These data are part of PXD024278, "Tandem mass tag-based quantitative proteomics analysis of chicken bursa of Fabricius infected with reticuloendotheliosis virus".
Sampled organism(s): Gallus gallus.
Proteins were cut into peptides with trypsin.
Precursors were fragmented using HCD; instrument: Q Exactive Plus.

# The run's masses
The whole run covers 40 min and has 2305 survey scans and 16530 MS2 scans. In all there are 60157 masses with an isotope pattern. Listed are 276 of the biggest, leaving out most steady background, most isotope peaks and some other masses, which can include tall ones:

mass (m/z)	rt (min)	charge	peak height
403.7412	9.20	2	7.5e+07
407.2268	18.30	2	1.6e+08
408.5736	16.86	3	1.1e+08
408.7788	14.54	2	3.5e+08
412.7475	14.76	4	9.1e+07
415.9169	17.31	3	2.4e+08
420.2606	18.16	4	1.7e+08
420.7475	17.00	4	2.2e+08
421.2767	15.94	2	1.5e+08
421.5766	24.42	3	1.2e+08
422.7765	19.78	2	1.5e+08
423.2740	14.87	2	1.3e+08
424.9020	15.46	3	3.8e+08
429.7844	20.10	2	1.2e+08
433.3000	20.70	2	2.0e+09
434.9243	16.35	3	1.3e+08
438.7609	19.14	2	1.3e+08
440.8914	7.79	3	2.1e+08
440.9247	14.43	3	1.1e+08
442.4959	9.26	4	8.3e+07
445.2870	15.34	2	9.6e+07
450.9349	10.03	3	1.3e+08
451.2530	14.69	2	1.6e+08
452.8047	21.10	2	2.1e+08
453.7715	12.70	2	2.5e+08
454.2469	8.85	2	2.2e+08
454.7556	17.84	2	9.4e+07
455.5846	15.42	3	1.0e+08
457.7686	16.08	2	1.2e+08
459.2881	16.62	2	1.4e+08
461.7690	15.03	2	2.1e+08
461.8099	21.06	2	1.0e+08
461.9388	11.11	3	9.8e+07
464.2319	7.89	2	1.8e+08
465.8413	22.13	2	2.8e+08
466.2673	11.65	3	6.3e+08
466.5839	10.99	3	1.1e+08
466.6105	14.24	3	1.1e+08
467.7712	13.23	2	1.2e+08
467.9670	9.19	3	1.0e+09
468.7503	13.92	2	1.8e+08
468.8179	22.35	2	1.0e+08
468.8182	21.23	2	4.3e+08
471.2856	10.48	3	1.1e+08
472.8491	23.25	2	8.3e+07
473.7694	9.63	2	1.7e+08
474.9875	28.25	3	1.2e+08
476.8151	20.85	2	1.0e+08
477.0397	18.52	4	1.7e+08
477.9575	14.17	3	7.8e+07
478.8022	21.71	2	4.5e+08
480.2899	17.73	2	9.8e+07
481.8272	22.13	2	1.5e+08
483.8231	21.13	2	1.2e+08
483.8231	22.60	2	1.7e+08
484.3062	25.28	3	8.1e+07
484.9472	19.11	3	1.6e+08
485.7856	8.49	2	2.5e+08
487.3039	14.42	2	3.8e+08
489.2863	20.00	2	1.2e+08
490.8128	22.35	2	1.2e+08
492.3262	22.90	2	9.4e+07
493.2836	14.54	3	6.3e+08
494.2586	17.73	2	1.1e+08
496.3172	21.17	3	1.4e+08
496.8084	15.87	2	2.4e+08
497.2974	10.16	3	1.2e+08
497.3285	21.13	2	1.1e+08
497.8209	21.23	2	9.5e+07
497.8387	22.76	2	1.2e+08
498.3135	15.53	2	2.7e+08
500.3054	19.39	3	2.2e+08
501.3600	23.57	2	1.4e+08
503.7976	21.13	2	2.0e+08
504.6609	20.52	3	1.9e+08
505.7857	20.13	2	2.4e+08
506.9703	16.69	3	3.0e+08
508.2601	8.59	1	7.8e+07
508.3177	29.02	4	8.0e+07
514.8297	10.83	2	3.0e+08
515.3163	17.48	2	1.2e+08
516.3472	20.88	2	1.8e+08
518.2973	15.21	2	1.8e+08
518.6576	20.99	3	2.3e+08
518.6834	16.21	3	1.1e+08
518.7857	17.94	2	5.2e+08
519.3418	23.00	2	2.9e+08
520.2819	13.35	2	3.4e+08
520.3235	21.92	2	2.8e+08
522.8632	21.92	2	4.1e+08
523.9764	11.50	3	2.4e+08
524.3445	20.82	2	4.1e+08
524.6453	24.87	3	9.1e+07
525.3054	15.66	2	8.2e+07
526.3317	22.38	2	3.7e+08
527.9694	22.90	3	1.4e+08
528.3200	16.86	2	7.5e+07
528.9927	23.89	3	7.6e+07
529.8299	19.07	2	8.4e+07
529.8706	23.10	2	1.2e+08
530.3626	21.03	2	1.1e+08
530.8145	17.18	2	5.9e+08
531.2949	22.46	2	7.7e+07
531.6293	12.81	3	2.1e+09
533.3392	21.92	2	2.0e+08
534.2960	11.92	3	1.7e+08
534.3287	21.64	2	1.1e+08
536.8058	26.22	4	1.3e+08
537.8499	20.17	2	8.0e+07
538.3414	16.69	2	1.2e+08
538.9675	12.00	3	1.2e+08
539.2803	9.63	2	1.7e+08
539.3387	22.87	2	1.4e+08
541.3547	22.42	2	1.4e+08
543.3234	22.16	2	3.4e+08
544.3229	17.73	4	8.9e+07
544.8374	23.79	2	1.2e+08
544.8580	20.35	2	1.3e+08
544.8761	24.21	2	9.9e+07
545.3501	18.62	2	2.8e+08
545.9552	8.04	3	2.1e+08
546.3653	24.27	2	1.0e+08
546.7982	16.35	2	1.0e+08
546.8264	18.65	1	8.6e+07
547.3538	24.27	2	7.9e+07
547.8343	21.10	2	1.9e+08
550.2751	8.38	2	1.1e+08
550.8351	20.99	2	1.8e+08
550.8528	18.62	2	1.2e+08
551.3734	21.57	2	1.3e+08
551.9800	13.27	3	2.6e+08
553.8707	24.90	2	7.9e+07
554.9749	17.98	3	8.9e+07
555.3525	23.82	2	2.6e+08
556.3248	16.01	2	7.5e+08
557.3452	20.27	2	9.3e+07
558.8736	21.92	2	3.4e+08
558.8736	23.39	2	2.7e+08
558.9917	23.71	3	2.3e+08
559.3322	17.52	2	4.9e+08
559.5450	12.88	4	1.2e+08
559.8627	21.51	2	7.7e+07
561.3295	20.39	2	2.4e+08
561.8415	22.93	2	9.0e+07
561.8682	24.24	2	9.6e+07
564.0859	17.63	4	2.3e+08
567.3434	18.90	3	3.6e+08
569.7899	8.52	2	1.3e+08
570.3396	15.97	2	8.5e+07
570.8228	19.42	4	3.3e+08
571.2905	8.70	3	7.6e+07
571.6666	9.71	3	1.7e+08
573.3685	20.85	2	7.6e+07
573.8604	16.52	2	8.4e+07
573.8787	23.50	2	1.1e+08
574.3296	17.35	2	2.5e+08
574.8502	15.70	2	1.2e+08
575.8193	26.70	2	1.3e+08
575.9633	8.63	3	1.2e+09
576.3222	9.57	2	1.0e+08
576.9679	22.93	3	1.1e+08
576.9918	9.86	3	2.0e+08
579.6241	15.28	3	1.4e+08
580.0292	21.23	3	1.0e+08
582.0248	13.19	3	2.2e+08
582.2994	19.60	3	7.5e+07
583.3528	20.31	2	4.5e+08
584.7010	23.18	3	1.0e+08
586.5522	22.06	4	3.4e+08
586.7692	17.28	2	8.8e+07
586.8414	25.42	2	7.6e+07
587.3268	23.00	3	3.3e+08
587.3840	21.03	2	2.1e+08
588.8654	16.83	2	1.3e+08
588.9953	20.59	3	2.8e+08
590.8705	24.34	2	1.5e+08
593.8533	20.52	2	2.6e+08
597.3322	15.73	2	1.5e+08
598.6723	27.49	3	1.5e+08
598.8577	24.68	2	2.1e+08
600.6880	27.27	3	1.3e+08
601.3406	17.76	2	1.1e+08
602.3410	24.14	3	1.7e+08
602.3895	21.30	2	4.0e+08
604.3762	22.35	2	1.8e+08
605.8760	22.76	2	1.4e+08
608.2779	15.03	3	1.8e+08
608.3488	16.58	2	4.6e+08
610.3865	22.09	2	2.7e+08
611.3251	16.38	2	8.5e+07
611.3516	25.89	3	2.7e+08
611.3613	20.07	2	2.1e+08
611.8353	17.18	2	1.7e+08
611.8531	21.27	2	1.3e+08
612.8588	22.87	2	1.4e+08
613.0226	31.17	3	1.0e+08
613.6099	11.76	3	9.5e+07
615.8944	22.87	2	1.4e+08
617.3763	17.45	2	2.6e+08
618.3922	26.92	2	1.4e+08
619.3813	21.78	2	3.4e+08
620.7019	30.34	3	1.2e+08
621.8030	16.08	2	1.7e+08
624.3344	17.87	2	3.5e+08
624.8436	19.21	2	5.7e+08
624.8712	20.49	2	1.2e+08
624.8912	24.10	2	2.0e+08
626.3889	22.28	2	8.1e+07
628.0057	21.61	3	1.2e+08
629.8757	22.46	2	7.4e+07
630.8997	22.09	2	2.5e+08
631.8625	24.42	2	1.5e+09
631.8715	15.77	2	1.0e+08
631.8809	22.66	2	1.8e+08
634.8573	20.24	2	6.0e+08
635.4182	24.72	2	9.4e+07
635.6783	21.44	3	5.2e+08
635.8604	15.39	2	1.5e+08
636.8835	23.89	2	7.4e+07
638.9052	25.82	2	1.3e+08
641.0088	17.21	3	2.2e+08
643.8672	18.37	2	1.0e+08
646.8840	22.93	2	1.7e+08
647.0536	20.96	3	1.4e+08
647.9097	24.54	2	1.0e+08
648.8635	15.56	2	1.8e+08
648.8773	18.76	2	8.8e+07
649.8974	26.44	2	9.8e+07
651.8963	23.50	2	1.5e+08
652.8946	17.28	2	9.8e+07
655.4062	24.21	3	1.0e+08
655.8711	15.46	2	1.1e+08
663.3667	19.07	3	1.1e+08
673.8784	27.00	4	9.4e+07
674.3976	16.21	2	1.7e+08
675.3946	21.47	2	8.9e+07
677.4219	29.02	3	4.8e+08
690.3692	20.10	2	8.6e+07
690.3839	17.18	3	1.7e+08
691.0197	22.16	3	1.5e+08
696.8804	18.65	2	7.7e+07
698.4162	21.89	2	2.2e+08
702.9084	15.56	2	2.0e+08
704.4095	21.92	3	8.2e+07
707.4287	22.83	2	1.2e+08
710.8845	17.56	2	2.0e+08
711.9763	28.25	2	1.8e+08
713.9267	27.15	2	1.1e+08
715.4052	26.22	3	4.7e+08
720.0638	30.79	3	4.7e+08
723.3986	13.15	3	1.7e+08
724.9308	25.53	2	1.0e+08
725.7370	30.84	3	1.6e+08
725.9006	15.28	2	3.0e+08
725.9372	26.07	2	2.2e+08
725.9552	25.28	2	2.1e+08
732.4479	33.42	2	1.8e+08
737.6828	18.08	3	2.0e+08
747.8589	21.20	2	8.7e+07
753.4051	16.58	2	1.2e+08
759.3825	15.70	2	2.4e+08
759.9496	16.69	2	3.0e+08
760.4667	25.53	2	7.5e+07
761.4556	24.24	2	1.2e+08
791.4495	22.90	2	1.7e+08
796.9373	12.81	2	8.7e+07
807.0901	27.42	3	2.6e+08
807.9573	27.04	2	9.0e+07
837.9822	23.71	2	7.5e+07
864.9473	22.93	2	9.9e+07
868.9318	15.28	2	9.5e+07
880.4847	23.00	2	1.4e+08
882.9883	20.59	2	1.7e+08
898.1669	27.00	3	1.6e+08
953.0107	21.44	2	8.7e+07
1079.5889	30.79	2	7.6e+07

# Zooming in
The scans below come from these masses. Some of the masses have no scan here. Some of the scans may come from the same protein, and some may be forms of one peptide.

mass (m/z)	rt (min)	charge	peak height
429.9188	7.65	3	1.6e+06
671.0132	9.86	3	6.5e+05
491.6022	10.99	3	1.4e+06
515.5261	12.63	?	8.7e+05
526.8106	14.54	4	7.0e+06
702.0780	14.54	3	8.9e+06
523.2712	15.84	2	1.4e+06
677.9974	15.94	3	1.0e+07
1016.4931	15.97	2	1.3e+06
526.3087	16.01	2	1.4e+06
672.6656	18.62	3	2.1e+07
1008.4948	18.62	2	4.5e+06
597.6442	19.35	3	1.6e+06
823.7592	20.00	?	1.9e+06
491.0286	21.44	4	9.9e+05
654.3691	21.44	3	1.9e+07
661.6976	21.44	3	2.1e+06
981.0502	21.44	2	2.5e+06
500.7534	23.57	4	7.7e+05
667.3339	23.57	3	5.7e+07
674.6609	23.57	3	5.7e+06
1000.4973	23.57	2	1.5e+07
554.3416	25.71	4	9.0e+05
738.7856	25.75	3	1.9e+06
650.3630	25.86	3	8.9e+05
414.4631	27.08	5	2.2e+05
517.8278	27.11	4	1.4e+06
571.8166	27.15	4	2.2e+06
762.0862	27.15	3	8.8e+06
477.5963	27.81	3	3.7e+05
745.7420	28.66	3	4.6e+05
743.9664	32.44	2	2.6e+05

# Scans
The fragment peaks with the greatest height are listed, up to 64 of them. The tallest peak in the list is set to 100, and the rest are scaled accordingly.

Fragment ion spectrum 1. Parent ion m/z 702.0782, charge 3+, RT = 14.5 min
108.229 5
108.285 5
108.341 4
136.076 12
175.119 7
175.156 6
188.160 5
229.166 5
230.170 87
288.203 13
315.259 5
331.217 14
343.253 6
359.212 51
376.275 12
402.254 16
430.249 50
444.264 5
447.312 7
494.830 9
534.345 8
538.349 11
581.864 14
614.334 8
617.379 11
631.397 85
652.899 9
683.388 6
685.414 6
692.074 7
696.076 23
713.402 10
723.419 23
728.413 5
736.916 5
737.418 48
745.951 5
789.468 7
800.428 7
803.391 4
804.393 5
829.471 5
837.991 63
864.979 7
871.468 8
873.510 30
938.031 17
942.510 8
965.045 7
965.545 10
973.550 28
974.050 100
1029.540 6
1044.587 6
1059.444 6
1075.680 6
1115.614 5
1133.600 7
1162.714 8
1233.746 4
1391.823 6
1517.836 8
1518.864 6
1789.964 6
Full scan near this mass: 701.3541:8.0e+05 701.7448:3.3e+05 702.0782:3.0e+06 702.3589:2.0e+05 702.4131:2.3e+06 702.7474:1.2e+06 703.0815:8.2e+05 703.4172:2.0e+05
Assigned peaks:
y1: 376.275
y2: 447.312
y3: 534.345
y4: 631.397
y5²⁺: 494.830
y6: 1075.680
y6²⁺: 538.349
y7: 1162.714
y7²⁺: 581.864
y8: 1233.746
y8²⁺: 617.379
y9²⁺: 652.899
y10: 1391.823
y11²⁺: 745.951
y12²⁺: 789.468
y13²⁺: 837.991
y14²⁺: 873.510
b1: 359.212
b2: 430.249
b4: 614.334
b5: 713.402
b6: 800.428
b7: 871.468
b8: 942.510
b9: 1029.540
b11²⁺: 737.418
b14²⁺: 864.979
b11-H2O²⁺: 728.413
a1: 331.217
a2: 402.254
parent-H2O³⁺: 696.076
intact tag: 230.170
Candidate sequences:
#1 [+229.1629]-EAPSVSAASSK[+229.1629]PSAK[+229.1629] (99%)
From: DNA polymerase delta subunit 3 (POLD3, Q5ZK28)

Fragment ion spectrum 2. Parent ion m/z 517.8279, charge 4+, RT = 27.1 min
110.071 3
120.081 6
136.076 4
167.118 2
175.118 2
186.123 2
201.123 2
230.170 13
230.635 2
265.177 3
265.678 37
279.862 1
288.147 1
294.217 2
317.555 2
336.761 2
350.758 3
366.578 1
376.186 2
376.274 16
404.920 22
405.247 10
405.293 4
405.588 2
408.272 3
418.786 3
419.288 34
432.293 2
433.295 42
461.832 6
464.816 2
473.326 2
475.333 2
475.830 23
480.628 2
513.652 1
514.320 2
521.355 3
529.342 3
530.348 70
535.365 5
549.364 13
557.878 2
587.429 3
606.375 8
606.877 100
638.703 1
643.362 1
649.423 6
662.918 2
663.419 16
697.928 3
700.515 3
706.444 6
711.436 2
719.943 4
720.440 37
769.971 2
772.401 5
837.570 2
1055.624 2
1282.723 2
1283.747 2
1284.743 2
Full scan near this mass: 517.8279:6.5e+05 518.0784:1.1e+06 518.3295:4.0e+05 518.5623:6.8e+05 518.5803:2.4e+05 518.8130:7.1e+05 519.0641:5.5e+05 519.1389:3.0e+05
Assigned peaks:
y1: 376.274
y2: 433.295
y3: 530.348
y3²⁺: 265.678
b1: 587.429
b1²⁺: 294.217
b2: 700.515
b2²⁺: 350.758
b3: 837.570
b3²⁺: 419.288
b3³⁺: 279.862
b4²⁺: 475.830
b4³⁺: 317.555
b5²⁺: 549.364
b5³⁺: 366.578
b6²⁺: 606.877
b6³⁺: 404.920
b7²⁺: 663.419
b8²⁺: 720.440
b8³⁺: 480.628
b9²⁺: 769.971
b9³⁺: 513.652
b8-H2O²⁺: 711.436
internal-LFD: 376.186
Imm-H: 110.071
Imm-F: 120.081
intact tag: 230.170
Candidate sequences:
#1 [+229.1629]-K[+229.1629]IHLFDINVPGK[+229.1629] (99%)
From: omega-amidase (NIT2, A0A8V0XVD3)

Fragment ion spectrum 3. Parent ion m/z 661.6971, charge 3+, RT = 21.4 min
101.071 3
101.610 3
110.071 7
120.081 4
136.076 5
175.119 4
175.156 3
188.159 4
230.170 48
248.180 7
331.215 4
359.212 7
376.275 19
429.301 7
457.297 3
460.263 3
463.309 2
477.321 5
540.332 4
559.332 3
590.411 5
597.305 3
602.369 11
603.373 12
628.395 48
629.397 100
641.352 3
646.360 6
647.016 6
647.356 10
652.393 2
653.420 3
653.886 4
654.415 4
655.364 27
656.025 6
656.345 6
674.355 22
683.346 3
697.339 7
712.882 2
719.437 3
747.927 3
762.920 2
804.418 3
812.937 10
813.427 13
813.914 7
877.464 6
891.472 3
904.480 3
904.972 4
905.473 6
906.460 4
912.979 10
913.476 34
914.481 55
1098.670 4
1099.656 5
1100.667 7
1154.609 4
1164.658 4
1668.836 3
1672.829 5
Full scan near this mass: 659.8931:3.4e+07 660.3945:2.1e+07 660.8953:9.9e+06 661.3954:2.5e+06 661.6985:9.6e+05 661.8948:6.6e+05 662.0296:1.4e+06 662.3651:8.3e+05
Assigned peaks:
y1: 376.275
y2: 477.321
y3: 590.411
y9²⁺: 655.364
y10²⁺: 712.882
y12²⁺: 812.937
b1: 359.212
b2: 460.263
b3: 559.332
b4: 674.355
y8-NH3: 1164.658
y9-H2O²⁺: 646.360
y12-NH3²⁺: 804.418
b4-H2O: 656.345
a1: 331.215
parent-NH3³⁺: 656.025
Imm-Q: 101.071
intact tag: 230.170
Candidate sequences:
#1 [+229.1629]-ETVDQLQQAEITK[+229.1629] and a sodium ion in place of a proton (+21.982 Da), position not fixed by the fragments (90%)
From: Apolipoprotein A-IV (apoAIV, O93601)

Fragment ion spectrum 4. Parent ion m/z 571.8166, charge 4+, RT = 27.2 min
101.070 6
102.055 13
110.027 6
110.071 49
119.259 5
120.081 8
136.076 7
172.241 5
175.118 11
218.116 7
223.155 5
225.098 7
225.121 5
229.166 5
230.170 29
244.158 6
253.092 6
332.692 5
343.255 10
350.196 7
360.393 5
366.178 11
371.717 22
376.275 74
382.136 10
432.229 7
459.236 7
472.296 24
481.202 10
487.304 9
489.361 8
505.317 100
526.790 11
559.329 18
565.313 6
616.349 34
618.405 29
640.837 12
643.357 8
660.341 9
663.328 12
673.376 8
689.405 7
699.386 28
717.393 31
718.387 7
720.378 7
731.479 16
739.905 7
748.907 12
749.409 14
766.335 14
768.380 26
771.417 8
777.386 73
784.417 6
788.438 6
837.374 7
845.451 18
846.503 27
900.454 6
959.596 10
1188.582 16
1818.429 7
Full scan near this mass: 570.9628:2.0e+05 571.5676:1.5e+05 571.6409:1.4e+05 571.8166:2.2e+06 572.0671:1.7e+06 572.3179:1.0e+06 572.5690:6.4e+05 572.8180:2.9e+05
Assigned peaks:
y1: 376.275
y2: 505.317
y3: 618.405
y4: 731.479
y5: 846.503
y6: 959.596
y11²⁺: 748.907
y12²⁺: 784.417
b1: 343.255
b2: 472.296
b3: 559.329
b4: 616.349
b5: 717.393
b6: 788.438
b7: 845.451
b10: 1188.582
b11²⁺: 663.328
b13²⁺: 777.386
y2-H2O: 487.304
y2-H2O²⁺: 244.158
y11-H2O²⁺: 739.905
b5-H2O: 699.386
b13-H2O²⁺: 768.380
a5: 689.405
internal-DH-CO: 225.098
internal-DH: 253.092
internal-DHL: 366.178
internal-EDH: 382.136
internal-VEDH: 481.202
Imm-E: 102.055
Imm-H: 110.071
intact tag: 230.170
y11²⁺ 13C: 749.409
Candidate sequences:
#1 [+229.1629]-LESGTAGVEDHLDLLEK[+229.1629] (99%)
From: Apolipoprotein A-IV (apoAIV, O93601)

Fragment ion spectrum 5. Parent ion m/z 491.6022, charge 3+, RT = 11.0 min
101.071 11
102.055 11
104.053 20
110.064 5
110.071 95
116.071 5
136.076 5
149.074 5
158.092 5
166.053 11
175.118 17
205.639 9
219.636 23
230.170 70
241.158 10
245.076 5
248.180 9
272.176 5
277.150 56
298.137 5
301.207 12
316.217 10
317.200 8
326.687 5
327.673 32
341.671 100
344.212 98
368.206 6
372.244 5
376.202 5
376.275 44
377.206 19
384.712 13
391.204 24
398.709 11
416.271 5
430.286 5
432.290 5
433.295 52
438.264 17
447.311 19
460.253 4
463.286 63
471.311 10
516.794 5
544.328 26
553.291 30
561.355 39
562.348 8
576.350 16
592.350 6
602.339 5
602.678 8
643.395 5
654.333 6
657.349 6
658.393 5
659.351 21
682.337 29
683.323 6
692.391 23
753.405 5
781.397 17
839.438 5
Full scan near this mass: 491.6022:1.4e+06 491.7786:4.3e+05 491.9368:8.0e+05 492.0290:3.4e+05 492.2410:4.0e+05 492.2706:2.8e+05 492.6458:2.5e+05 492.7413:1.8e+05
Assigned peaks:
y1: 376.275
y2: 433.295
y3: 561.355
y4: 692.391
b1: 301.207
b2: 438.264
b2²⁺: 219.636
b3: 553.291
b3²⁺: 277.150
b4: 682.337
b4²⁺: 341.671
b5: 781.397
b5²⁺: 391.204
y2-NH3: 416.271
y3-NH3: 544.328
a5: 753.405
internal-DE: 245.076
Imm-Q: 101.071
Imm-E: 102.055
Imm-M: 104.053
Imm-H: 110.071
intact tag: 230.170
Candidate sequences:
#1 [+229.1629]-AHDEVMQGK[+229.1629] (99%)
From: Pre-rRNA-processing protein TSR1 homolog (SMG6, A0A8V1ANL1)

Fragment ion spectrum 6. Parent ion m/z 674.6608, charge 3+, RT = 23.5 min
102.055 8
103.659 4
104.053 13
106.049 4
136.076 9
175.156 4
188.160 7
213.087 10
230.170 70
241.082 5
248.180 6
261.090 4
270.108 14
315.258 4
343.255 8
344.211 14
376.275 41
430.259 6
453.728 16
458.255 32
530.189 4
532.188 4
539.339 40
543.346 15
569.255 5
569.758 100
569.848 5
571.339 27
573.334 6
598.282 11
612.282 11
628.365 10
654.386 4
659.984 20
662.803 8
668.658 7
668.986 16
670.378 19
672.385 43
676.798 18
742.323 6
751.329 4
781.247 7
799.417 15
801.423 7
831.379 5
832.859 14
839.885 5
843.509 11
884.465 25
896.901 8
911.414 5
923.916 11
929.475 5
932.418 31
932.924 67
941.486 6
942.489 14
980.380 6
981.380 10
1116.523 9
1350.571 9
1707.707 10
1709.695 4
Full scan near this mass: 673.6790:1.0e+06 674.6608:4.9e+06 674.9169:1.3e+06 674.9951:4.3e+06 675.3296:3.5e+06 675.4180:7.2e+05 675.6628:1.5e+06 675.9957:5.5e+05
Assigned peaks:
y1: 376.275
y2: 539.339
y3: 670.378
y4: 799.417
y7²⁺: 569.758
y9: 1350.571
y12²⁺: 839.885
b1: 344.211
b2: 458.255
b3: 571.339
b4: 672.385
b6: 884.465
b7: 941.486
y12-NH3²⁺: 831.379
a2: 430.259
a3: 543.346
parent-H2O³⁺: 668.658
parent-NH3³⁺: 668.986
internal-PD: 213.087
internal-EM: 261.090
internal-PDG: 270.108
Imm-E: 102.055
Imm-M: 104.053
Imm-Y: 136.076
intact tag: 230.170
Candidate sequences:
#1 [+229.1629]-NNITPDGMEEMYK[+229.1629] plus a sodium ion in place of a proton (+21.982 Da), site not determined (90%)
From: Large ribosomal subunit protein uL18 (RPL5, P22451)

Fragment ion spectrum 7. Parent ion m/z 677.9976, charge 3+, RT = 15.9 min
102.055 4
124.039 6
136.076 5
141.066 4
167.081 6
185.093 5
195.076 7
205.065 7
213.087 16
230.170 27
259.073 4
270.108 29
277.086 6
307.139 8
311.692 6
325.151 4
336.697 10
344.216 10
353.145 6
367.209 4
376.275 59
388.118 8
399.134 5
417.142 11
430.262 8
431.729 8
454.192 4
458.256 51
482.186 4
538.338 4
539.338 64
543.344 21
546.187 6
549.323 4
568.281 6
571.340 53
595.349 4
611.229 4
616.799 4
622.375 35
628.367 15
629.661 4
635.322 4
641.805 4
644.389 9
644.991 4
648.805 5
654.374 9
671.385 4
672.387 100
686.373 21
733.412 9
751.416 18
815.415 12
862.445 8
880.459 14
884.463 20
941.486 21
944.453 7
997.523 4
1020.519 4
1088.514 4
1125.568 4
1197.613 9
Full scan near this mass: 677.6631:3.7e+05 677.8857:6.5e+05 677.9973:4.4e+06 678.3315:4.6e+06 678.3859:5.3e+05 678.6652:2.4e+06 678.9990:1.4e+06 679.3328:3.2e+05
Compared with scan 6, this peptide measures about 10.01 Da heavier. Recurring here: scan 6's b1, b2, b3, b4, b6, b7, y1 and y2.
Assigned peaks:
y1: 376.275
y2: 539.338
y3: 686.373
y4: 815.415
y5: 944.453
b1: 344.216
b2: 458.256
b3: 571.340
b4: 672.387
b6: 884.463
b7: 941.486
b8: 1088.514
y3-CH4SO: 622.375
y4-CH4SO: 751.416
y5-CH4SO: 880.459
b4-H2O: 654.374
a2: 430.262
a3: 543.344
a4: 644.389
internal-PD-CO: 185.093
internal-GM[+15.9949]: 205.065
internal-PD: 213.087
internal-M[+15.9949]E-H2O: 259.073
internal-PDG: 270.108
internal-M[+15.9949]E: 277.086
internal-PDGM[+15.9949]: 417.142
internal-PDGM[+15.9949]E: 546.187
Imm-E: 102.055
Imm-Y: 136.076
intact tag: 230.170
Candidate sequences:
#1 [+229.1629]-NNITPDGM[+15.9949]EEM[+15.9949]YK[+229.1629] (99%)
From: Large ribosomal subunit protein uL18 (RPL5, P22451)

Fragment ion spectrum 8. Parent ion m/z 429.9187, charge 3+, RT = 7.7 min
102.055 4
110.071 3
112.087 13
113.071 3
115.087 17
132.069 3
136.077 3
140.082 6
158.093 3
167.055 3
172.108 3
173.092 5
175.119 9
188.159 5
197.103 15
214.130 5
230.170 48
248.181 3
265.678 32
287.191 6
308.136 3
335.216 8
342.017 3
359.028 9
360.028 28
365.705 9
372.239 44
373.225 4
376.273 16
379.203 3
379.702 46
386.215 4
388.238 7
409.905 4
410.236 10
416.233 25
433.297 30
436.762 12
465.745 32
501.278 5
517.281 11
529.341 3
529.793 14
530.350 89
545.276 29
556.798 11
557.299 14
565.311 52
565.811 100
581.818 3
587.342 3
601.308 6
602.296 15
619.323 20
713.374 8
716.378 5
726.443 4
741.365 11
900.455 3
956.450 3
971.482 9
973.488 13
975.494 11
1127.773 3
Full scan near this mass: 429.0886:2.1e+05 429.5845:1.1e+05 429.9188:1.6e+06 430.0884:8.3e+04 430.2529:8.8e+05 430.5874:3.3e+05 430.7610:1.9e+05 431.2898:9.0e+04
Assigned peaks:
y1: 376.273
y2: 433.297
y3: 530.350
y3²⁺: 265.678
y5²⁺: 372.239
y6²⁺: 436.762
y7²⁺: 501.278
b1: 287.191
b2: 416.233
b3: 545.276
b4: 602.296
b5²⁺: 379.702
y4-NH3²⁺: 335.216
y5-NH3: 726.443
b5-NH3: 741.365
a2: 388.238
a3: 517.281
internal-GR: 214.130
Imm-E: 102.055
Imm-R-NH3: 112.087
intact tag: 230.170
Candidate sequences:
#1 [+229.1629]-GEEGRPGK[+229.1629] (99%)
From: Chromodomain-helicase-DNA-binding protein 4 (CHD4, A0A8V0ZGB8)

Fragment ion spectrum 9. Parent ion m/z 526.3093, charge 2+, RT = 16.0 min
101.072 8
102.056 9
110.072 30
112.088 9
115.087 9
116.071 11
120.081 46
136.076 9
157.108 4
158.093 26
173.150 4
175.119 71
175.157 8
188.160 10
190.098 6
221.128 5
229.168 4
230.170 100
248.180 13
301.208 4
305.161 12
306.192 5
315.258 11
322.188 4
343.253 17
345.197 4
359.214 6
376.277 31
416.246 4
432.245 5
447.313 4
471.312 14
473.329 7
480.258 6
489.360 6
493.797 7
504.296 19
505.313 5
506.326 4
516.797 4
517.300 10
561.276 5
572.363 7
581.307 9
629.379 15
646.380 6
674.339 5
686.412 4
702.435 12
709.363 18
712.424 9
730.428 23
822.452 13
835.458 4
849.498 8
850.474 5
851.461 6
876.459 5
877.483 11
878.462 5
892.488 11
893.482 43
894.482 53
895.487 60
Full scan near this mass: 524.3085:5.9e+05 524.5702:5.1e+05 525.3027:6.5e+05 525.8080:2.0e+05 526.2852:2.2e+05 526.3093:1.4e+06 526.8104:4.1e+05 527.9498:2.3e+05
Assigned peaks:
y1: 175.119
y2: 322.188
y4: 480.258
y5: 581.307
y6: 709.363
b1: 343.253
b2: 471.312
b3: 572.363
b4: 629.379
b5: 730.428
y1-H2O: 157.108
y1-NH3: 158.093
y2-NH3: 305.161
b5-H2O: 712.424
a1: 315.258
a5: 702.435
parent-H2O²⁺: 517.300
Imm-Q: 101.072
Imm-R-NH3: 112.088
Imm-F: 120.081
intact tag: 230.170
Candidate sequences:
#1 [+229.1629]-LQTGTFR (99%)
From: Synaptojanin-2 (SYNJ2, A0A8V0XJN9)

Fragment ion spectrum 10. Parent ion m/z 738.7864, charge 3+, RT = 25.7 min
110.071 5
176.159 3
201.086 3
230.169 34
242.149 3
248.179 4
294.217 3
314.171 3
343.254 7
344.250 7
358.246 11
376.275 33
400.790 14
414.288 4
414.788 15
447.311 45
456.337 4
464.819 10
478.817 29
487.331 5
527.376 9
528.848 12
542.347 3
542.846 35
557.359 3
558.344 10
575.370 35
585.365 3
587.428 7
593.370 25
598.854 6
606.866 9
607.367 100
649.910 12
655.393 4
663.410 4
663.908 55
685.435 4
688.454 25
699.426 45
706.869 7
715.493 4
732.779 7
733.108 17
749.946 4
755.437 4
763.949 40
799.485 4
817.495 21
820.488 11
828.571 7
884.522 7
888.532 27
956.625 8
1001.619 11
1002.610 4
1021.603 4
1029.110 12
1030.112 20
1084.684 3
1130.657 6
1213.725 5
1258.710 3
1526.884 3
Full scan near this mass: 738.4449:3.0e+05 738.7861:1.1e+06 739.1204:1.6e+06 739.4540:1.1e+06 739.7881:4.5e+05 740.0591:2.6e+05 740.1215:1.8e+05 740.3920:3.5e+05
Assigned peaks:
y1: 376.275
y2: 447.311
y3: 575.370
y4: 688.454
y5: 817.495
y6: 888.532
y7: 1001.619
y8: 1130.657
y9: 1258.710
b1: 587.428
b1²⁺: 294.217
b2²⁺: 358.246
b3: 828.571
b3²⁺: 414.788
b4: 956.625
b4²⁺: 478.817
b5: 1084.684
b5²⁺: 542.846
b6: 1213.725
b6²⁺: 607.367
b7²⁺: 663.908
b8²⁺: 699.426
b9: 1526.884
b9²⁺: 763.949
b10²⁺: 820.488
b11²⁺: 884.522
y3-H2O: 557.359
y3-NH3: 558.344
y5-H2O: 799.485
b6-NH3²⁺: 598.854
b7-NH3²⁺: 655.393
b9-NH3²⁺: 755.437
parent-H2O³⁺: 732.779
parent-NH3³⁺: 733.108
internal-AE: 201.086
internal-QI: 242.149
internal-ELA: 314.171
intact tag: 230.169
Candidate sequences:
#1 [+229.1629]-K[+229.1629]QIQQELAELQAK[+229.1629] (99%)
From: Apolipoprotein A-IV (apoAIV, O93601)

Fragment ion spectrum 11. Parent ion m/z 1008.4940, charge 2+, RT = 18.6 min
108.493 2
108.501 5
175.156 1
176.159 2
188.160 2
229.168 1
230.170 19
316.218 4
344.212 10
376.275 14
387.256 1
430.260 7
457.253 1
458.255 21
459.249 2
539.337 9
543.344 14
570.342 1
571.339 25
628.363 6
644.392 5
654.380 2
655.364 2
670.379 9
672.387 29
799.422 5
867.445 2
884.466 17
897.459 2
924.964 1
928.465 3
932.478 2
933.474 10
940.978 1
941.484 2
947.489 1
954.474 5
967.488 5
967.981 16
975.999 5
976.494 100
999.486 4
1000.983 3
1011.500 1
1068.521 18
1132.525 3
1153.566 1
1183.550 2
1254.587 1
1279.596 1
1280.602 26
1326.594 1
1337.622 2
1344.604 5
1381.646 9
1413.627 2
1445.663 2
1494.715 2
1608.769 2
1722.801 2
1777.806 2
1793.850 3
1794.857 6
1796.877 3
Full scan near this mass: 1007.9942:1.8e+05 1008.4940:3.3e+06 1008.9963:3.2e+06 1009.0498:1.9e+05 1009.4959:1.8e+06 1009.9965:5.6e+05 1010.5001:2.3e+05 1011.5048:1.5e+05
Compared with scan 7, this peptide measures about 16.00 Da lighter. Shared peaks include scan 7's b1, b2, b3, b4, b6, b7, y1 and y2. Shifted by that mass: that scan's y3 to 670.379, y4 to 799.422, y5 to 928.465.
Assigned peaks:
y1: 376.275
y2: 539.337
y3: 670.379
y4: 799.422
y5: 928.465
y7: 1132.525
y9: 1344.604
b1: 344.212
b2: 458.255
b3: 571.339
b4: 672.387
b6: 884.466
b7: 941.484
y6-CH4SO: 1011.500
y7-CH4SO: 1068.521
y8-CH4SO: 1183.550
y9-CH4SO: 1280.602
y9-H2O: 1326.594
y10-CH4SO: 1381.646
y12-CH4SO: 1608.769
b4-H2O: 654.380
b4-NH3: 655.364
b6-NH3: 867.445
b9-CH4SO: 1153.566
a1: 316.218
a2: 430.260
a3: 543.344
a4: 644.392
parent-CH4SO²⁺: 976.494
parent-H2O²⁺: 999.486
intact tag: 230.170
Candidate sequences:
#1 [+229.1629]-NNITPDGM[+15.9949]EEMYK[+229.1629] (99%)
From: Large ribosomal subunit protein uL18 (RPL5, P22451)

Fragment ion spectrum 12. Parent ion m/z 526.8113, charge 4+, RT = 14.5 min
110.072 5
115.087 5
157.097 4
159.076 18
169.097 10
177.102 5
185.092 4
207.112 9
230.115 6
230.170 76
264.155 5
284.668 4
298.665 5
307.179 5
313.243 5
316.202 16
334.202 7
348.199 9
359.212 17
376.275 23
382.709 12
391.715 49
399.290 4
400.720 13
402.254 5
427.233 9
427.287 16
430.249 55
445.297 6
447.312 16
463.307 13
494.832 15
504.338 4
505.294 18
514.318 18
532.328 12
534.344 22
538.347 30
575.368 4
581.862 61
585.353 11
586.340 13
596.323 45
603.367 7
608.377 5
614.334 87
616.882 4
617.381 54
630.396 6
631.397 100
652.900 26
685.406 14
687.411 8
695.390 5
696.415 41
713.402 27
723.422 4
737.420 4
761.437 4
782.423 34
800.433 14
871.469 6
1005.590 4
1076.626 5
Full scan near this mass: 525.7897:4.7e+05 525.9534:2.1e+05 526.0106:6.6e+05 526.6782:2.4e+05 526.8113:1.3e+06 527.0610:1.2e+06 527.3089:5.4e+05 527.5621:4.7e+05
Same neutral mass as scan 1, at another charge and at about the same time. The peaks in common include scan 1's y2, y3, y4, y5²⁺, y6²⁺, y7²⁺, y8²⁺ and y9²⁺.
Assigned peaks:
y1: 376.275
y2: 447.312
y3: 534.344
y4: 631.397
y4²⁺: 316.202
y5²⁺: 494.832
y6²⁺: 538.347
y7²⁺: 581.862
y8²⁺: 617.381
y9²⁺: 652.900
y10²⁺: 696.415
b1: 359.212
b2: 430.249
b4: 614.334
b5: 713.402
b6: 800.433
b7: 871.469
b11²⁺: 737.420
y8-H2O²⁺: 608.377
y10-H2O²⁺: 687.411
b4-H2O: 596.323
b5-H2O: 695.390
b6-H2O: 782.423
a2: 402.254
a4: 586.340
a5: 685.406
internal-PS-CO: 157.097
internal-SA: 159.076
internal-AP: 169.097
internal-PS: 185.092
internal-SAA: 230.115
internal-SK[+229.1629]-H2O: 427.287
internal-SK[+229.1629]: 445.297
internal-SSK[+229.1629]-H2O: 514.318
internal-SSK[+229.1629]: 532.328
internal-ASSK[+229.1629]: 603.367
intact tag: 230.170
Candidate sequences:
#1 [+229.1629]-EAPSVSAASSK[+229.1629]PSAK[+229.1629] (99%)
From: DNA polymerase delta subunit 3 (POLD3, Q5ZK28)

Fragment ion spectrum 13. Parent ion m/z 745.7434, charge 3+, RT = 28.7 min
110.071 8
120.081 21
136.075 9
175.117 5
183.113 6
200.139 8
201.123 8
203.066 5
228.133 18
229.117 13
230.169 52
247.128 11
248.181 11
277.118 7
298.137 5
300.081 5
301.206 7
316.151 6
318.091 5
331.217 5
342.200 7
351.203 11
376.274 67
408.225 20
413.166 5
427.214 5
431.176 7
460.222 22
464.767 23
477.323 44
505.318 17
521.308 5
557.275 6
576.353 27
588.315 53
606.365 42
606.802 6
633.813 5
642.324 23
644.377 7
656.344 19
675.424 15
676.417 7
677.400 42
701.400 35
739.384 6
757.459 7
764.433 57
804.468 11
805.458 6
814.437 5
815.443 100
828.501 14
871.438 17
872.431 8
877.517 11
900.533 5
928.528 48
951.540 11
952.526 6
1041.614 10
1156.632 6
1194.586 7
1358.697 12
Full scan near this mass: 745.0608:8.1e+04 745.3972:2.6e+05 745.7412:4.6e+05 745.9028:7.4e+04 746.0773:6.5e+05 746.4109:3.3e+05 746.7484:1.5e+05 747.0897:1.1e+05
Assigned peaks:
y1: 376.274
y2: 477.323
y3: 606.365
y4: 677.400
y5: 764.433
y6: 877.517
b1: 331.217
b4: 588.315
b5: 701.400
b6: 815.443
b7: 928.528
b8: 1041.614
b9: 1156.632
b11: 1358.697
a7: 900.533
internal-LS-H2O: 183.113
internal-IN-CO: 200.139
internal-LS: 201.123
internal-DS: 203.066
internal-IN: 228.133
internal-LD: 229.117
internal-LDS-H2O: 298.137
internal-DSD-H2O: 300.081
internal-LDS: 316.151
internal-DSD: 318.091
internal-LLD: 342.200
internal-LDSD: 431.176
intact tag: 230.169
Candidate sequences:
#1 [+229.1629]-TAGEINLLDSDLSAETK[+229.1629] (99%)
From: Synaptojanin-2 (SYNJ2, A0A8V0XJN9)

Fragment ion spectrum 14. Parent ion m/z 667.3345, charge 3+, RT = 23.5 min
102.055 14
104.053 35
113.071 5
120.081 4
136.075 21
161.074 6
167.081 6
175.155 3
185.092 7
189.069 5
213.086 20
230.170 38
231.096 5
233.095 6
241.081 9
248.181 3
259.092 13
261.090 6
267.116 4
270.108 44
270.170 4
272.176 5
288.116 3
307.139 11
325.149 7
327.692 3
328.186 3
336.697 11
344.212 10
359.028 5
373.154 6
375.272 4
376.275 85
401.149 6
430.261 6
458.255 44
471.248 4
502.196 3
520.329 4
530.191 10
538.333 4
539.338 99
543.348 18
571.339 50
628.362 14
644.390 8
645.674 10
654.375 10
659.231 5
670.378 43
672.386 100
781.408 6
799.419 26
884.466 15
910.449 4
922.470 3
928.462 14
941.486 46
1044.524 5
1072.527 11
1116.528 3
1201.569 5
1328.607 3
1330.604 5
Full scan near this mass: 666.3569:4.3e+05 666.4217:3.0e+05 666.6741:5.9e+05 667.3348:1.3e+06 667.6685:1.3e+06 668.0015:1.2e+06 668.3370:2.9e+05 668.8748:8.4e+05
Against scan 11, this peptide measures about 15.99 Da lighter. The peaks in common include scan 11's b4, b6, b7, y1, y2, y3, y4 and y5. Shifted by that mass: that scan's y7 to 1116.528, y9 to 1328.607.
Assigned peaks:
y1: 376.275
y2: 539.338
y2²⁺: 270.170
y3: 670.378
y4: 799.419
y5: 928.462
y7: 1116.528
y9: 1328.607
b1: 344.212
b2: 458.255
b3: 571.339
b4: 672.386
b6: 884.466
b7: 941.486
b8: 1072.527
b9: 1201.569
b10: 1330.604
y4-H2O: 781.408
y5-H2O: 910.449
b4-H2O: 654.375
a2: 430.261
a3: 543.348
a4: 644.390
internal-GM-CO: 161.074
internal-PD-CO: 185.092
internal-GM: 189.069
internal-PD: 213.086
internal-EE-CO: 231.096
internal-ME-CO: 233.095
internal-EE-H2O: 241.081
internal-EE: 259.092
internal-ME: 261.090
internal-PDG: 270.108
internal-PDGM: 401.149
internal-PDGME: 530.191
internal-PDGMEE: 659.231
Imm-E: 102.055
Imm-M: 104.053
Imm-Y: 136.075
intact tag: 230.170
Candidate sequences:
#1 [+229.1629]-NNITPDGMEEMYK[+229.1629] (99%)
From: Large ribosomal subunit protein uL18 (RPL5, P22451)

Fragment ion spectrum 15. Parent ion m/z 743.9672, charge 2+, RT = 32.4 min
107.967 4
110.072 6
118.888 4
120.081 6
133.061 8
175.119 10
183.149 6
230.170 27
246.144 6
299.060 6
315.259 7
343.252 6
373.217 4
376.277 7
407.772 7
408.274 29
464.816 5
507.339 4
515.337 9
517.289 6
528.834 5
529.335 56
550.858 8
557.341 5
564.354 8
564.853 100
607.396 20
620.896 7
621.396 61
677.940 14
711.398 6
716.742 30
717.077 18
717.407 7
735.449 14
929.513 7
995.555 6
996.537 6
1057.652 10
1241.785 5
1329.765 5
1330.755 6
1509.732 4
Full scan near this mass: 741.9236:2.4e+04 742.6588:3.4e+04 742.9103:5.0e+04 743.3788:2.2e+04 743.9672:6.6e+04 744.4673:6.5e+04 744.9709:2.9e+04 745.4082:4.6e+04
Assigned peaks: none made
Candidate sequences: unassigned

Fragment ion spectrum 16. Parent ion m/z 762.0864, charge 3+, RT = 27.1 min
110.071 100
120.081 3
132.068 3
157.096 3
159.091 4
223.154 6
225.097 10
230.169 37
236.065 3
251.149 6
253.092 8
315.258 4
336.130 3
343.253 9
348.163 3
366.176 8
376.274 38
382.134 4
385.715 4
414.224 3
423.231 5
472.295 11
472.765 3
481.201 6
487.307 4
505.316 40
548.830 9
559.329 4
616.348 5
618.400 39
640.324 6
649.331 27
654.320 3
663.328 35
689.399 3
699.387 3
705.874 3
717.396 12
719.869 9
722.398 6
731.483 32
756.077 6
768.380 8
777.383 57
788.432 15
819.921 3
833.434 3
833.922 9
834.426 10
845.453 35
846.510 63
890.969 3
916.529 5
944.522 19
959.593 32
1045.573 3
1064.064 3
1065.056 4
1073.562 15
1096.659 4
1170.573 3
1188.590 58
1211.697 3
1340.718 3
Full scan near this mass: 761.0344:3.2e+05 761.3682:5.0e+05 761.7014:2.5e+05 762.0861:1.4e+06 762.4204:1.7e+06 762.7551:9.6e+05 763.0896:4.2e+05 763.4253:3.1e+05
Same neutral mass as scan 4, at another charge and at about the same time. Recurring here: scan 4's b11²⁺, b13²⁺, y1, y2, y3, y4, y5 and y6.
Assigned peaks:
y1: 376.274
y2: 505.316
y3: 618.400
y4: 731.483
y5: 846.510
y6: 959.593
y7: 1096.659
y7²⁺: 548.830
y9: 1340.718
b1: 343.253
b2: 472.295
b3: 559.329
b4: 616.348
b5: 717.396
b6: 788.432
b7: 845.453
b8: 944.522
b9: 1073.562
b10: 1188.590
b11²⁺: 663.328
b12²⁺: 719.869
b13²⁺: 777.383
b14²⁺: 833.922
y2-H2O: 487.307
b5-H2O: 699.387
b10-H2O: 1170.573
b11-H2O²⁺: 654.320
b13-H2O²⁺: 768.380
a1: 315.258
a5: 689.399
a8: 916.529
a9: 1045.573
parent-H2O³⁺: 756.077
internal-GV: 157.096
internal-HL-CO: 223.154
internal-DH-CO: 225.097
internal-HL: 251.149
internal-DH: 253.092
internal-DHL: 366.176
internal-EDH: 382.134
internal-VEDH: 481.201
Imm-H: 110.071
intact tag: 230.169
b14²⁺ 13C: 834.426
Candidate sequences:
#1 [+229.1629]-LESGTAGVEDHLDLLEK[+229.1629] (99%)
From: Apolipoprotein A-IV (apoAIV, O93601)

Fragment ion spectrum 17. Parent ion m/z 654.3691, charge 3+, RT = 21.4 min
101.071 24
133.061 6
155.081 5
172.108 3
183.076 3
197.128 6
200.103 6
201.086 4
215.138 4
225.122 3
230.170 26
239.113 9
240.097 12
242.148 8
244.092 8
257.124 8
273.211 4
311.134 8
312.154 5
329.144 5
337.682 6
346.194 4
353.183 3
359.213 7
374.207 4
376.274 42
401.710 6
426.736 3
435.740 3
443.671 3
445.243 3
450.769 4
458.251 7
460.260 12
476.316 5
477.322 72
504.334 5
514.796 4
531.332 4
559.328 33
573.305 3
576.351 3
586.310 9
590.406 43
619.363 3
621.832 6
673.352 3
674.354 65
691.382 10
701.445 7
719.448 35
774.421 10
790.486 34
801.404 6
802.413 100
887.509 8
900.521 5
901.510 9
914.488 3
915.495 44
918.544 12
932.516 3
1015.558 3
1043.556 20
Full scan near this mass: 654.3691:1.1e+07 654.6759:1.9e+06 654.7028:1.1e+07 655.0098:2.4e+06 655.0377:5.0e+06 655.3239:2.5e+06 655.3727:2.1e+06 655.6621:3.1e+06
Relative to scan 3, this peptide measures about 21.98 Da lighter. The peaks in common include scan 3's b1, b2, b3, b4, y1, y2 and y3.
Assigned peaks:
y1: 376.274
y2: 477.322
y3: 590.406
y4: 719.448
y5: 790.486
y6: 918.544
b1: 359.213
b2: 460.260
b3: 559.328
b4: 674.354
b5: 802.413
b6: 915.495
b7: 1043.556
y4-H2O: 701.445
y6-NH3: 901.510
y6-H2O²⁺: 450.769
y7-H2O²⁺: 514.796
a3: 531.332
a5: 774.421
a7: 1015.558
internal-QA-CO: 172.108
internal-AE-H2O: 183.076
internal-IT-H2O: 197.128
internal-QA: 200.103
internal-AE: 201.086
internal-IT: 215.138
internal-QL: 242.148
internal-DQ: 244.092
internal-QQ: 257.124
internal-QAE-H2O: 311.134
internal-QAE: 329.144
Imm-Q: 101.071
intact tag: 230.170
Candidate sequences:
#1 [+229.1629]-ETVDQLQQAEITK[+229.1629] (99%)
From: Apolipoprotein A-IV (apoAIV, O93601)

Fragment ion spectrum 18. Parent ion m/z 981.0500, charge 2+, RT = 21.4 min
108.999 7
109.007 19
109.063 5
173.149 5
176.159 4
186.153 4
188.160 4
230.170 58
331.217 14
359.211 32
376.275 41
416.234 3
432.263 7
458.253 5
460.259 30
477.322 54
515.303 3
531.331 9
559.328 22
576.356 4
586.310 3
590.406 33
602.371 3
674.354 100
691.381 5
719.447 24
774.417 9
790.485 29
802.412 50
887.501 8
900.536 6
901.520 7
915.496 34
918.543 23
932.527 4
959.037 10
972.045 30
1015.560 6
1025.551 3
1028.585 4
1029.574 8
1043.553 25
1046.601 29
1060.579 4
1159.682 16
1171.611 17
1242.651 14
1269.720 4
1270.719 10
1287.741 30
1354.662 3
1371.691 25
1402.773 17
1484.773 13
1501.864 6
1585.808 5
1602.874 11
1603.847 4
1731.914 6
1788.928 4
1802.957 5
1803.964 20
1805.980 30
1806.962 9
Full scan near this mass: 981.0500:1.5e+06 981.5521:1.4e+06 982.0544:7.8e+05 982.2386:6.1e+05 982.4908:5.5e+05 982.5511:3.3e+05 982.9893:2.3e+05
Same neutral mass as scan 17, at another charge and at about the same time. The peaks in common include that scan's b6, b7, y1, y2, y3, y4, y5 and y6.
Assigned peaks:
y1: 376.275
y2: 477.322
y3: 590.406
y4: 719.447
y5: 790.485
y6: 918.543
y7: 1046.601
y8: 1159.682
y9: 1287.741
y10: 1402.773
y12: 1602.874
b1: 359.211
b2: 460.259
b3: 559.328
b4: 674.354
b5: 802.412
b6: 915.496
b7: 1043.553
b8: 1171.611
b9: 1242.651
b10: 1371.691
b11: 1484.773
y6-H2O: 900.536
y6-NH3: 901.520
y7-H2O: 1028.585
y7-NH3: 1029.574
y9-NH3: 1270.719
b7-H2O: 1025.551
b10-NH3: 1354.662
a1: 331.217
a2: 432.263
a3: 531.331
a5: 774.417
a6: 887.501
a7: 1015.560
parent-H2O²⁺: 972.045
intact tag: 230.170
Candidate sequences:
#1 [+229.1629]-ETVDQLQQAEITK[+229.1629] (99%)
From: Apolipoprotein A-IV (apoAIV, O93601)

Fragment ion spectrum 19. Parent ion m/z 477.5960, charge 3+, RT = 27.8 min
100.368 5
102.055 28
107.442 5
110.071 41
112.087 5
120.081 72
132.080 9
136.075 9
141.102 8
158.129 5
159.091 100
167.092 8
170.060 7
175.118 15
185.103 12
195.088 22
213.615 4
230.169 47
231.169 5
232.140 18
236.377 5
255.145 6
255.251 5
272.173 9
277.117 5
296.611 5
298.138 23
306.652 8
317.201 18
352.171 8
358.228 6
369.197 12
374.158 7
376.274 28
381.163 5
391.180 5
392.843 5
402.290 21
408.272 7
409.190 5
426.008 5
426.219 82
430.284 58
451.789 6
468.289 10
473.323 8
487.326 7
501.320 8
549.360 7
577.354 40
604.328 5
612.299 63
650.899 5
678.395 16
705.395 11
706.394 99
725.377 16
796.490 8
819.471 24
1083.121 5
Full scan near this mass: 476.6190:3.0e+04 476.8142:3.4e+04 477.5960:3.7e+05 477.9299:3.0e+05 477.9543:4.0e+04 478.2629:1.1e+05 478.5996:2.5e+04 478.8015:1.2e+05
Assigned peaks:
y1: 175.118
y2: 232.140
y3: 369.197
y3²⁺: 185.103
y4: 426.219
y4²⁺: 213.615
y5: 612.299
y5²⁺: 306.652
y6: 725.377
b1: 317.201
b2: 430.284
b3: 577.354
b4: 706.394
b5: 819.471
y3-NH3: 352.171
y4-NH3: 409.190
y5-NH3²⁺: 298.138
a2: 402.290
a3: 549.360
a4: 678.395
internal-GH-CO: 167.092
internal-GH: 195.088
internal-FE: 277.117
internal-WGH: 381.163
Imm-E: 102.055
Imm-H: 110.071
Imm-R-NH3: 112.087
Imm-F: 120.081
Imm-W: 159.091
intact tag: 230.169
Candidate sequences:
#1 [+229.1629]-SIFELWGHGR (99%)
From: tRNA (guanine(10)-N(2))-methyltransferase TRMT11 (TRMT11, Q6YJI5)

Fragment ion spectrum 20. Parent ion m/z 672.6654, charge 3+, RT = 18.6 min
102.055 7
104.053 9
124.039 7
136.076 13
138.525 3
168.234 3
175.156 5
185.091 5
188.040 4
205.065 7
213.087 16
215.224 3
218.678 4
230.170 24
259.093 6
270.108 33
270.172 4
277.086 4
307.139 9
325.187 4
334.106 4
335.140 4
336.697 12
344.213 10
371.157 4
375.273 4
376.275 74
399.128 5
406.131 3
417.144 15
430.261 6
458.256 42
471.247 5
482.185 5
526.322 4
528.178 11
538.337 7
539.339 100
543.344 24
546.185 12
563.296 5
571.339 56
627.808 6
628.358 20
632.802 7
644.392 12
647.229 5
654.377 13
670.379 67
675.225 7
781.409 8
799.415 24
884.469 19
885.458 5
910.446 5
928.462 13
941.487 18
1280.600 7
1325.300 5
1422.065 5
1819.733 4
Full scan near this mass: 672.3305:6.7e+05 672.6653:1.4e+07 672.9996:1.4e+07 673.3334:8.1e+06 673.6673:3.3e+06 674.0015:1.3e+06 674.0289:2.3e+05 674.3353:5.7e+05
Same neutral mass as scan 11, at another charge and at about the same time. Recurring here: scan 11's b3, b6, b7, y1, y2, y3, y4 and y5.
Assigned peaks:
y1: 376.275
y2: 539.339
y2²⁺: 270.172
y3: 670.379
y4: 799.415
y5: 928.462
b1: 344.213
b2: 458.256
b3: 571.339
b6: 884.469
b7: 941.487
y4-H2O: 781.409
y5-H2O: 910.446
y9-CH4SO: 1280.600
b4-H2O: 654.377
a2: 430.261
a3: 543.344
internal-PD-CO: 185.091
internal-GM[+15.9949]: 205.065
internal-PD: 213.087
internal-EE: 259.093
internal-PDG: 270.108
internal-M[+15.9949]E: 277.086
internal-GM[+15.9949]E: 334.106
internal-TPDG: 371.157
internal-M[+15.9949]EE: 406.131
internal-PDGM[+15.9949]: 417.144
internal-PDGM[+15.9949]E: 546.185
internal-PDGM[+15.9949]EE: 675.225
Imm-E: 102.055
Imm-M: 104.053
Imm-Y: 136.076
intact tag: 230.170
Candidate sequences:
#1 [+229.1629]-NNITPDGM[+15.9949]EEMYK[+229.1629] (99%)
From: Large ribosomal subunit protein uL18 (RPL5, P22451)

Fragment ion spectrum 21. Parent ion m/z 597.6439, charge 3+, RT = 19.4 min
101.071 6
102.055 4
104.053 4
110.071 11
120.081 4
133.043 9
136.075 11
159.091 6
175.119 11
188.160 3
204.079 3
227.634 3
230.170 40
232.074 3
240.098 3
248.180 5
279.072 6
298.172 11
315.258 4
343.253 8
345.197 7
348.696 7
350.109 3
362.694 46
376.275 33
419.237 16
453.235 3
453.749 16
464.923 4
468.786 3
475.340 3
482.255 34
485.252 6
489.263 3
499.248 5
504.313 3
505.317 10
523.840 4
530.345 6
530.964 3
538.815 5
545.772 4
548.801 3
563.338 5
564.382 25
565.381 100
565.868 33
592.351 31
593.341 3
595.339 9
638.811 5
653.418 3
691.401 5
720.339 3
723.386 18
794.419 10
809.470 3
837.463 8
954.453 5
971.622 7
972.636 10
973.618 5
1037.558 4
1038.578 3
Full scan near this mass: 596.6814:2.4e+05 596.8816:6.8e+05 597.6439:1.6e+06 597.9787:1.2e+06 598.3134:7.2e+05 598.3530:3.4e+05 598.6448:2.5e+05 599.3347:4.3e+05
Assigned peaks:
y1: 376.275
y2: 505.317
y3: 592.351
y4: 723.386
y5: 794.419
y6: 954.453
b1: 345.197
b2: 482.255
b3: 595.339
b3²⁺: 298.172
b4²⁺: 362.694
b5: 837.463
b5²⁺: 419.237
b6²⁺: 499.248
a5: 809.470
Imm-E: 102.055
Imm-M: 104.053
Imm-H: 110.071
Imm-C(cam): 133.043
intact tag: 230.170
Candidate sequences:
#1 [+229.1629]-DHIELC[+57.0215]AMSEK[+229.1629] (99%)
From: DNA helicase (SMARCAD1, A0A8V0XPD1)

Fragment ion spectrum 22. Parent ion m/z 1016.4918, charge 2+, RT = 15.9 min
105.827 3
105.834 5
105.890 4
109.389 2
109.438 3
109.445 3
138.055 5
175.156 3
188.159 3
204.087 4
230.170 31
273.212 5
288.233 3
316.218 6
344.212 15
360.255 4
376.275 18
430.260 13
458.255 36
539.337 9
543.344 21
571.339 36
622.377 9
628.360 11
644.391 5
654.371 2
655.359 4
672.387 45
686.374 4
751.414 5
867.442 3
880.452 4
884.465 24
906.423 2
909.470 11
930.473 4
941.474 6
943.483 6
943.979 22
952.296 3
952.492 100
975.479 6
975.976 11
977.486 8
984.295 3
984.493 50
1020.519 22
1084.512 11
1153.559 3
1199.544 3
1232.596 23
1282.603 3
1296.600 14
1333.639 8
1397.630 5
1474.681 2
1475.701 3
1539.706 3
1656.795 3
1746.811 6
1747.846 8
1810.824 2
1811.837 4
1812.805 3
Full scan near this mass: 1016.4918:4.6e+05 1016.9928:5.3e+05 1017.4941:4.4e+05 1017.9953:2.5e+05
Same neutral mass as scan 7, at another charge and at about the same time. Recurring here: scan 7's b1, b2, b3, b4, b6, y1, y2 and y3.
Assigned peaks:
y1: 376.275
y2: 539.337
y3: 686.374
b1: 344.212
b2: 458.255
b3: 571.339
b4: 672.387
b6: 884.465
y3-CH4SO: 622.377
y4-CH4SO: 751.414
y7-CH4SO: 1084.512
y9-CH4SO: 1296.600
b4-H2O: 654.371
b4-NH3: 655.359
b6-NH3: 867.442
b9-CH4SO: 1153.559
b9-H2O: 1199.544
b10-CH4SO: 1282.603
a1: 316.218
a2: 430.260
a3: 543.344
a4: 644.391
parent-CH4SO²⁺: 984.493
intact tag: 230.170
Candidate sequences:
#1 [+229.1629]-NNITPDGM[+15.9949]EEM[+15.9949]YK[+229.1629] (99%)
From: Large ribosomal subunit protein uL18 (RPL5, P22451)

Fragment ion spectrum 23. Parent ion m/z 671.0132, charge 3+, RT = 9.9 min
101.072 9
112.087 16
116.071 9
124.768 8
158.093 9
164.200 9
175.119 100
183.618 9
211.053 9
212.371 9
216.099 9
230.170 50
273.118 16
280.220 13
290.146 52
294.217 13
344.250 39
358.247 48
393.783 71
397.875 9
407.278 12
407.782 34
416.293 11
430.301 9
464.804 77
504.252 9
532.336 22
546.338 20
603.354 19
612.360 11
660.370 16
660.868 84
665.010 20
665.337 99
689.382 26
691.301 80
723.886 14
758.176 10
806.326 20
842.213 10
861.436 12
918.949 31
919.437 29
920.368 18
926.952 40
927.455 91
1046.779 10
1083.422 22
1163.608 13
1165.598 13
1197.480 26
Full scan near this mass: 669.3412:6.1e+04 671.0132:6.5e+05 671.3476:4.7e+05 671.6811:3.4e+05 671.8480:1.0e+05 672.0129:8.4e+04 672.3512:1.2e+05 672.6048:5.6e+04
Assigned peaks:
y1: 175.119
y2: 290.146
y6: 691.301
y7: 806.326
y8: 920.368
y9: 1083.422
y10: 1197.480
b1²⁺: 294.217
b2²⁺: 358.247
b3²⁺: 407.782
b4²⁺: 464.804
b5²⁺: 546.338
b6²⁺: 603.354
b7²⁺: 660.868
b8²⁺: 689.382
b11²⁺: 861.436
b12²⁺: 918.949
y1-NH3: 158.093
y2-NH3: 273.118
b9-H2O²⁺: 723.886
parent-H2O³⁺: 665.010
parent-NH3³⁺: 665.337
internal-SQ: 216.099
Imm-Q: 101.072
Imm-R-NH3: 112.087
intact tag: 230.170
Candidate sequences:
#1 [+229.1629]-K[+229.1629]QVNYNDGSQEDR (99%)
From: Chromodomain-helicase-DNA-binding protein 4 (CHD4, A0A8V0ZGB8)

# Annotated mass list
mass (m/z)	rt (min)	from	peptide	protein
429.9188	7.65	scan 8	[+229.1629]-GEEGRPGK[+229.1629]	CHD4
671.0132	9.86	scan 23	[+229.1629]-K[+229.1629]QVNYNDGSQEDR	CHD4
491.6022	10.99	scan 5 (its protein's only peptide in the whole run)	[+229.1629]-AHDEVMQGK[+229.1629]	SMG6 (rests on one peptide)
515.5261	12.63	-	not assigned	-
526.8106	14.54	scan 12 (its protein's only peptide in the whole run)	[+229.1629]-EAPSVSAASSK[+229.1629]PSAK[+229.1629]	POLD3 (rests on one peptide)
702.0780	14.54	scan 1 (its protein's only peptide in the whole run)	[+229.1629]-EAPSVSAASSK[+229.1629]PSAK[+229.1629]	POLD3 (rests on one peptide)
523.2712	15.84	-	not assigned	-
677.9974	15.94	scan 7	[+229.1629]-NNITPDGM[+15.9949]EEM[+15.9949]YK[+229.1629]	RPL5
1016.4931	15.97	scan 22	[+229.1629]-NNITPDGM[+15.9949]EEM[+15.9949]YK[+229.1629]	RPL5
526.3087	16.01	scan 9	[+229.1629]-LQTGTFR	SYNJ2
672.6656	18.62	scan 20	[+229.1629]-NNITPDGM[+15.9949]EEMYK[+229.1629]	RPL5
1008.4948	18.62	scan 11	[+229.1629]-NNITPDGM[+15.9949]EEMYK[+229.1629]	RPL5
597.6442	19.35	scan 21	[+229.1629]-DHIELC[+57.0215]AMSEK[+229.1629]	SMARCAD1
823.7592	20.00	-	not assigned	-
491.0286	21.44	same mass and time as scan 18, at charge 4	[+229.1629]-ETVDQLQQAEITK[+229.1629]	apoAIV
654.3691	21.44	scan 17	[+229.1629]-ETVDQLQQAEITK[+229.1629]	apoAIV
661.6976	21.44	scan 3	[+229.1629]-ETVDQLQQAEITK[+229.1629] with a sodium ion in place of a proton (+21.982 Da); the site is not settled	apoAIV
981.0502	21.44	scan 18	[+229.1629]-ETVDQLQQAEITK[+229.1629]	apoAIV
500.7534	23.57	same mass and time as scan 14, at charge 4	[+229.1629]-NNITPDGMEEMYK[+229.1629]	RPL5
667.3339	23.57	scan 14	[+229.1629]-NNITPDGMEEMYK[+229.1629]	RPL5
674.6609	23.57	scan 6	[+229.1629]-NNITPDGMEEMYK[+229.1629] + a sodium ion in place of a proton (+21.982 Da) (site open)	RPL5
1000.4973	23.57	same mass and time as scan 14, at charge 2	[+229.1629]-NNITPDGMEEMYK[+229.1629]	RPL5
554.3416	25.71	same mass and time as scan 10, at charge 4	[+229.1629]-K[+229.1629]QIQQELAELQAK[+229.1629]	apoAIV
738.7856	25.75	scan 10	[+229.1629]-K[+229.1629]QIQQELAELQAK[+229.1629]	apoAIV
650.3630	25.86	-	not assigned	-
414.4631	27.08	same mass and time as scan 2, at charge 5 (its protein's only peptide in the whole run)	[+229.1629]-K[+229.1629]IHLFDINVPGK[+229.1629]	NIT2 (rests on one peptide)
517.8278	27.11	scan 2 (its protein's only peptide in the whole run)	[+229.1629]-K[+229.1629]IHLFDINVPGK[+229.1629]	NIT2 (rests on one peptide)
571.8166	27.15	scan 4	[+229.1629]-LESGTAGVEDHLDLLEK[+229.1629]	apoAIV
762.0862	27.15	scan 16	[+229.1629]-LESGTAGVEDHLDLLEK[+229.1629]	apoAIV
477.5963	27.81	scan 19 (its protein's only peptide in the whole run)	[+229.1629]-SIFELWGHGR	TRMT11 (rests on one peptide)
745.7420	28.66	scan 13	[+229.1629]-TAGEINLLDSDLSAETK[+229.1629]	SYNJ2
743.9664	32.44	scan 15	not assigned	-

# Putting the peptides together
- Scans 3, 4, 10, 16, 17 and 18: 3 peptides of Apolipoprotein A-IV (apoAIV, O93601). These scans cover residues 43-55, 99-111 and 332-348 of its 366 residues.
- Scans 8 and 23: 2 peptides of Chromodomain-helicase-DNA-binding protein 4 (CHD4, A0A8V0ZGB8). These scans cover residues 674-681 and 1334-1346 of its 1916 residues.
- Scans 9 and 13: 2 peptides of Synaptojanin-2 (SYNJ2, A0A8V0XJN9). These scans cover residues 375-381 and 815-831 of its 1504 residues.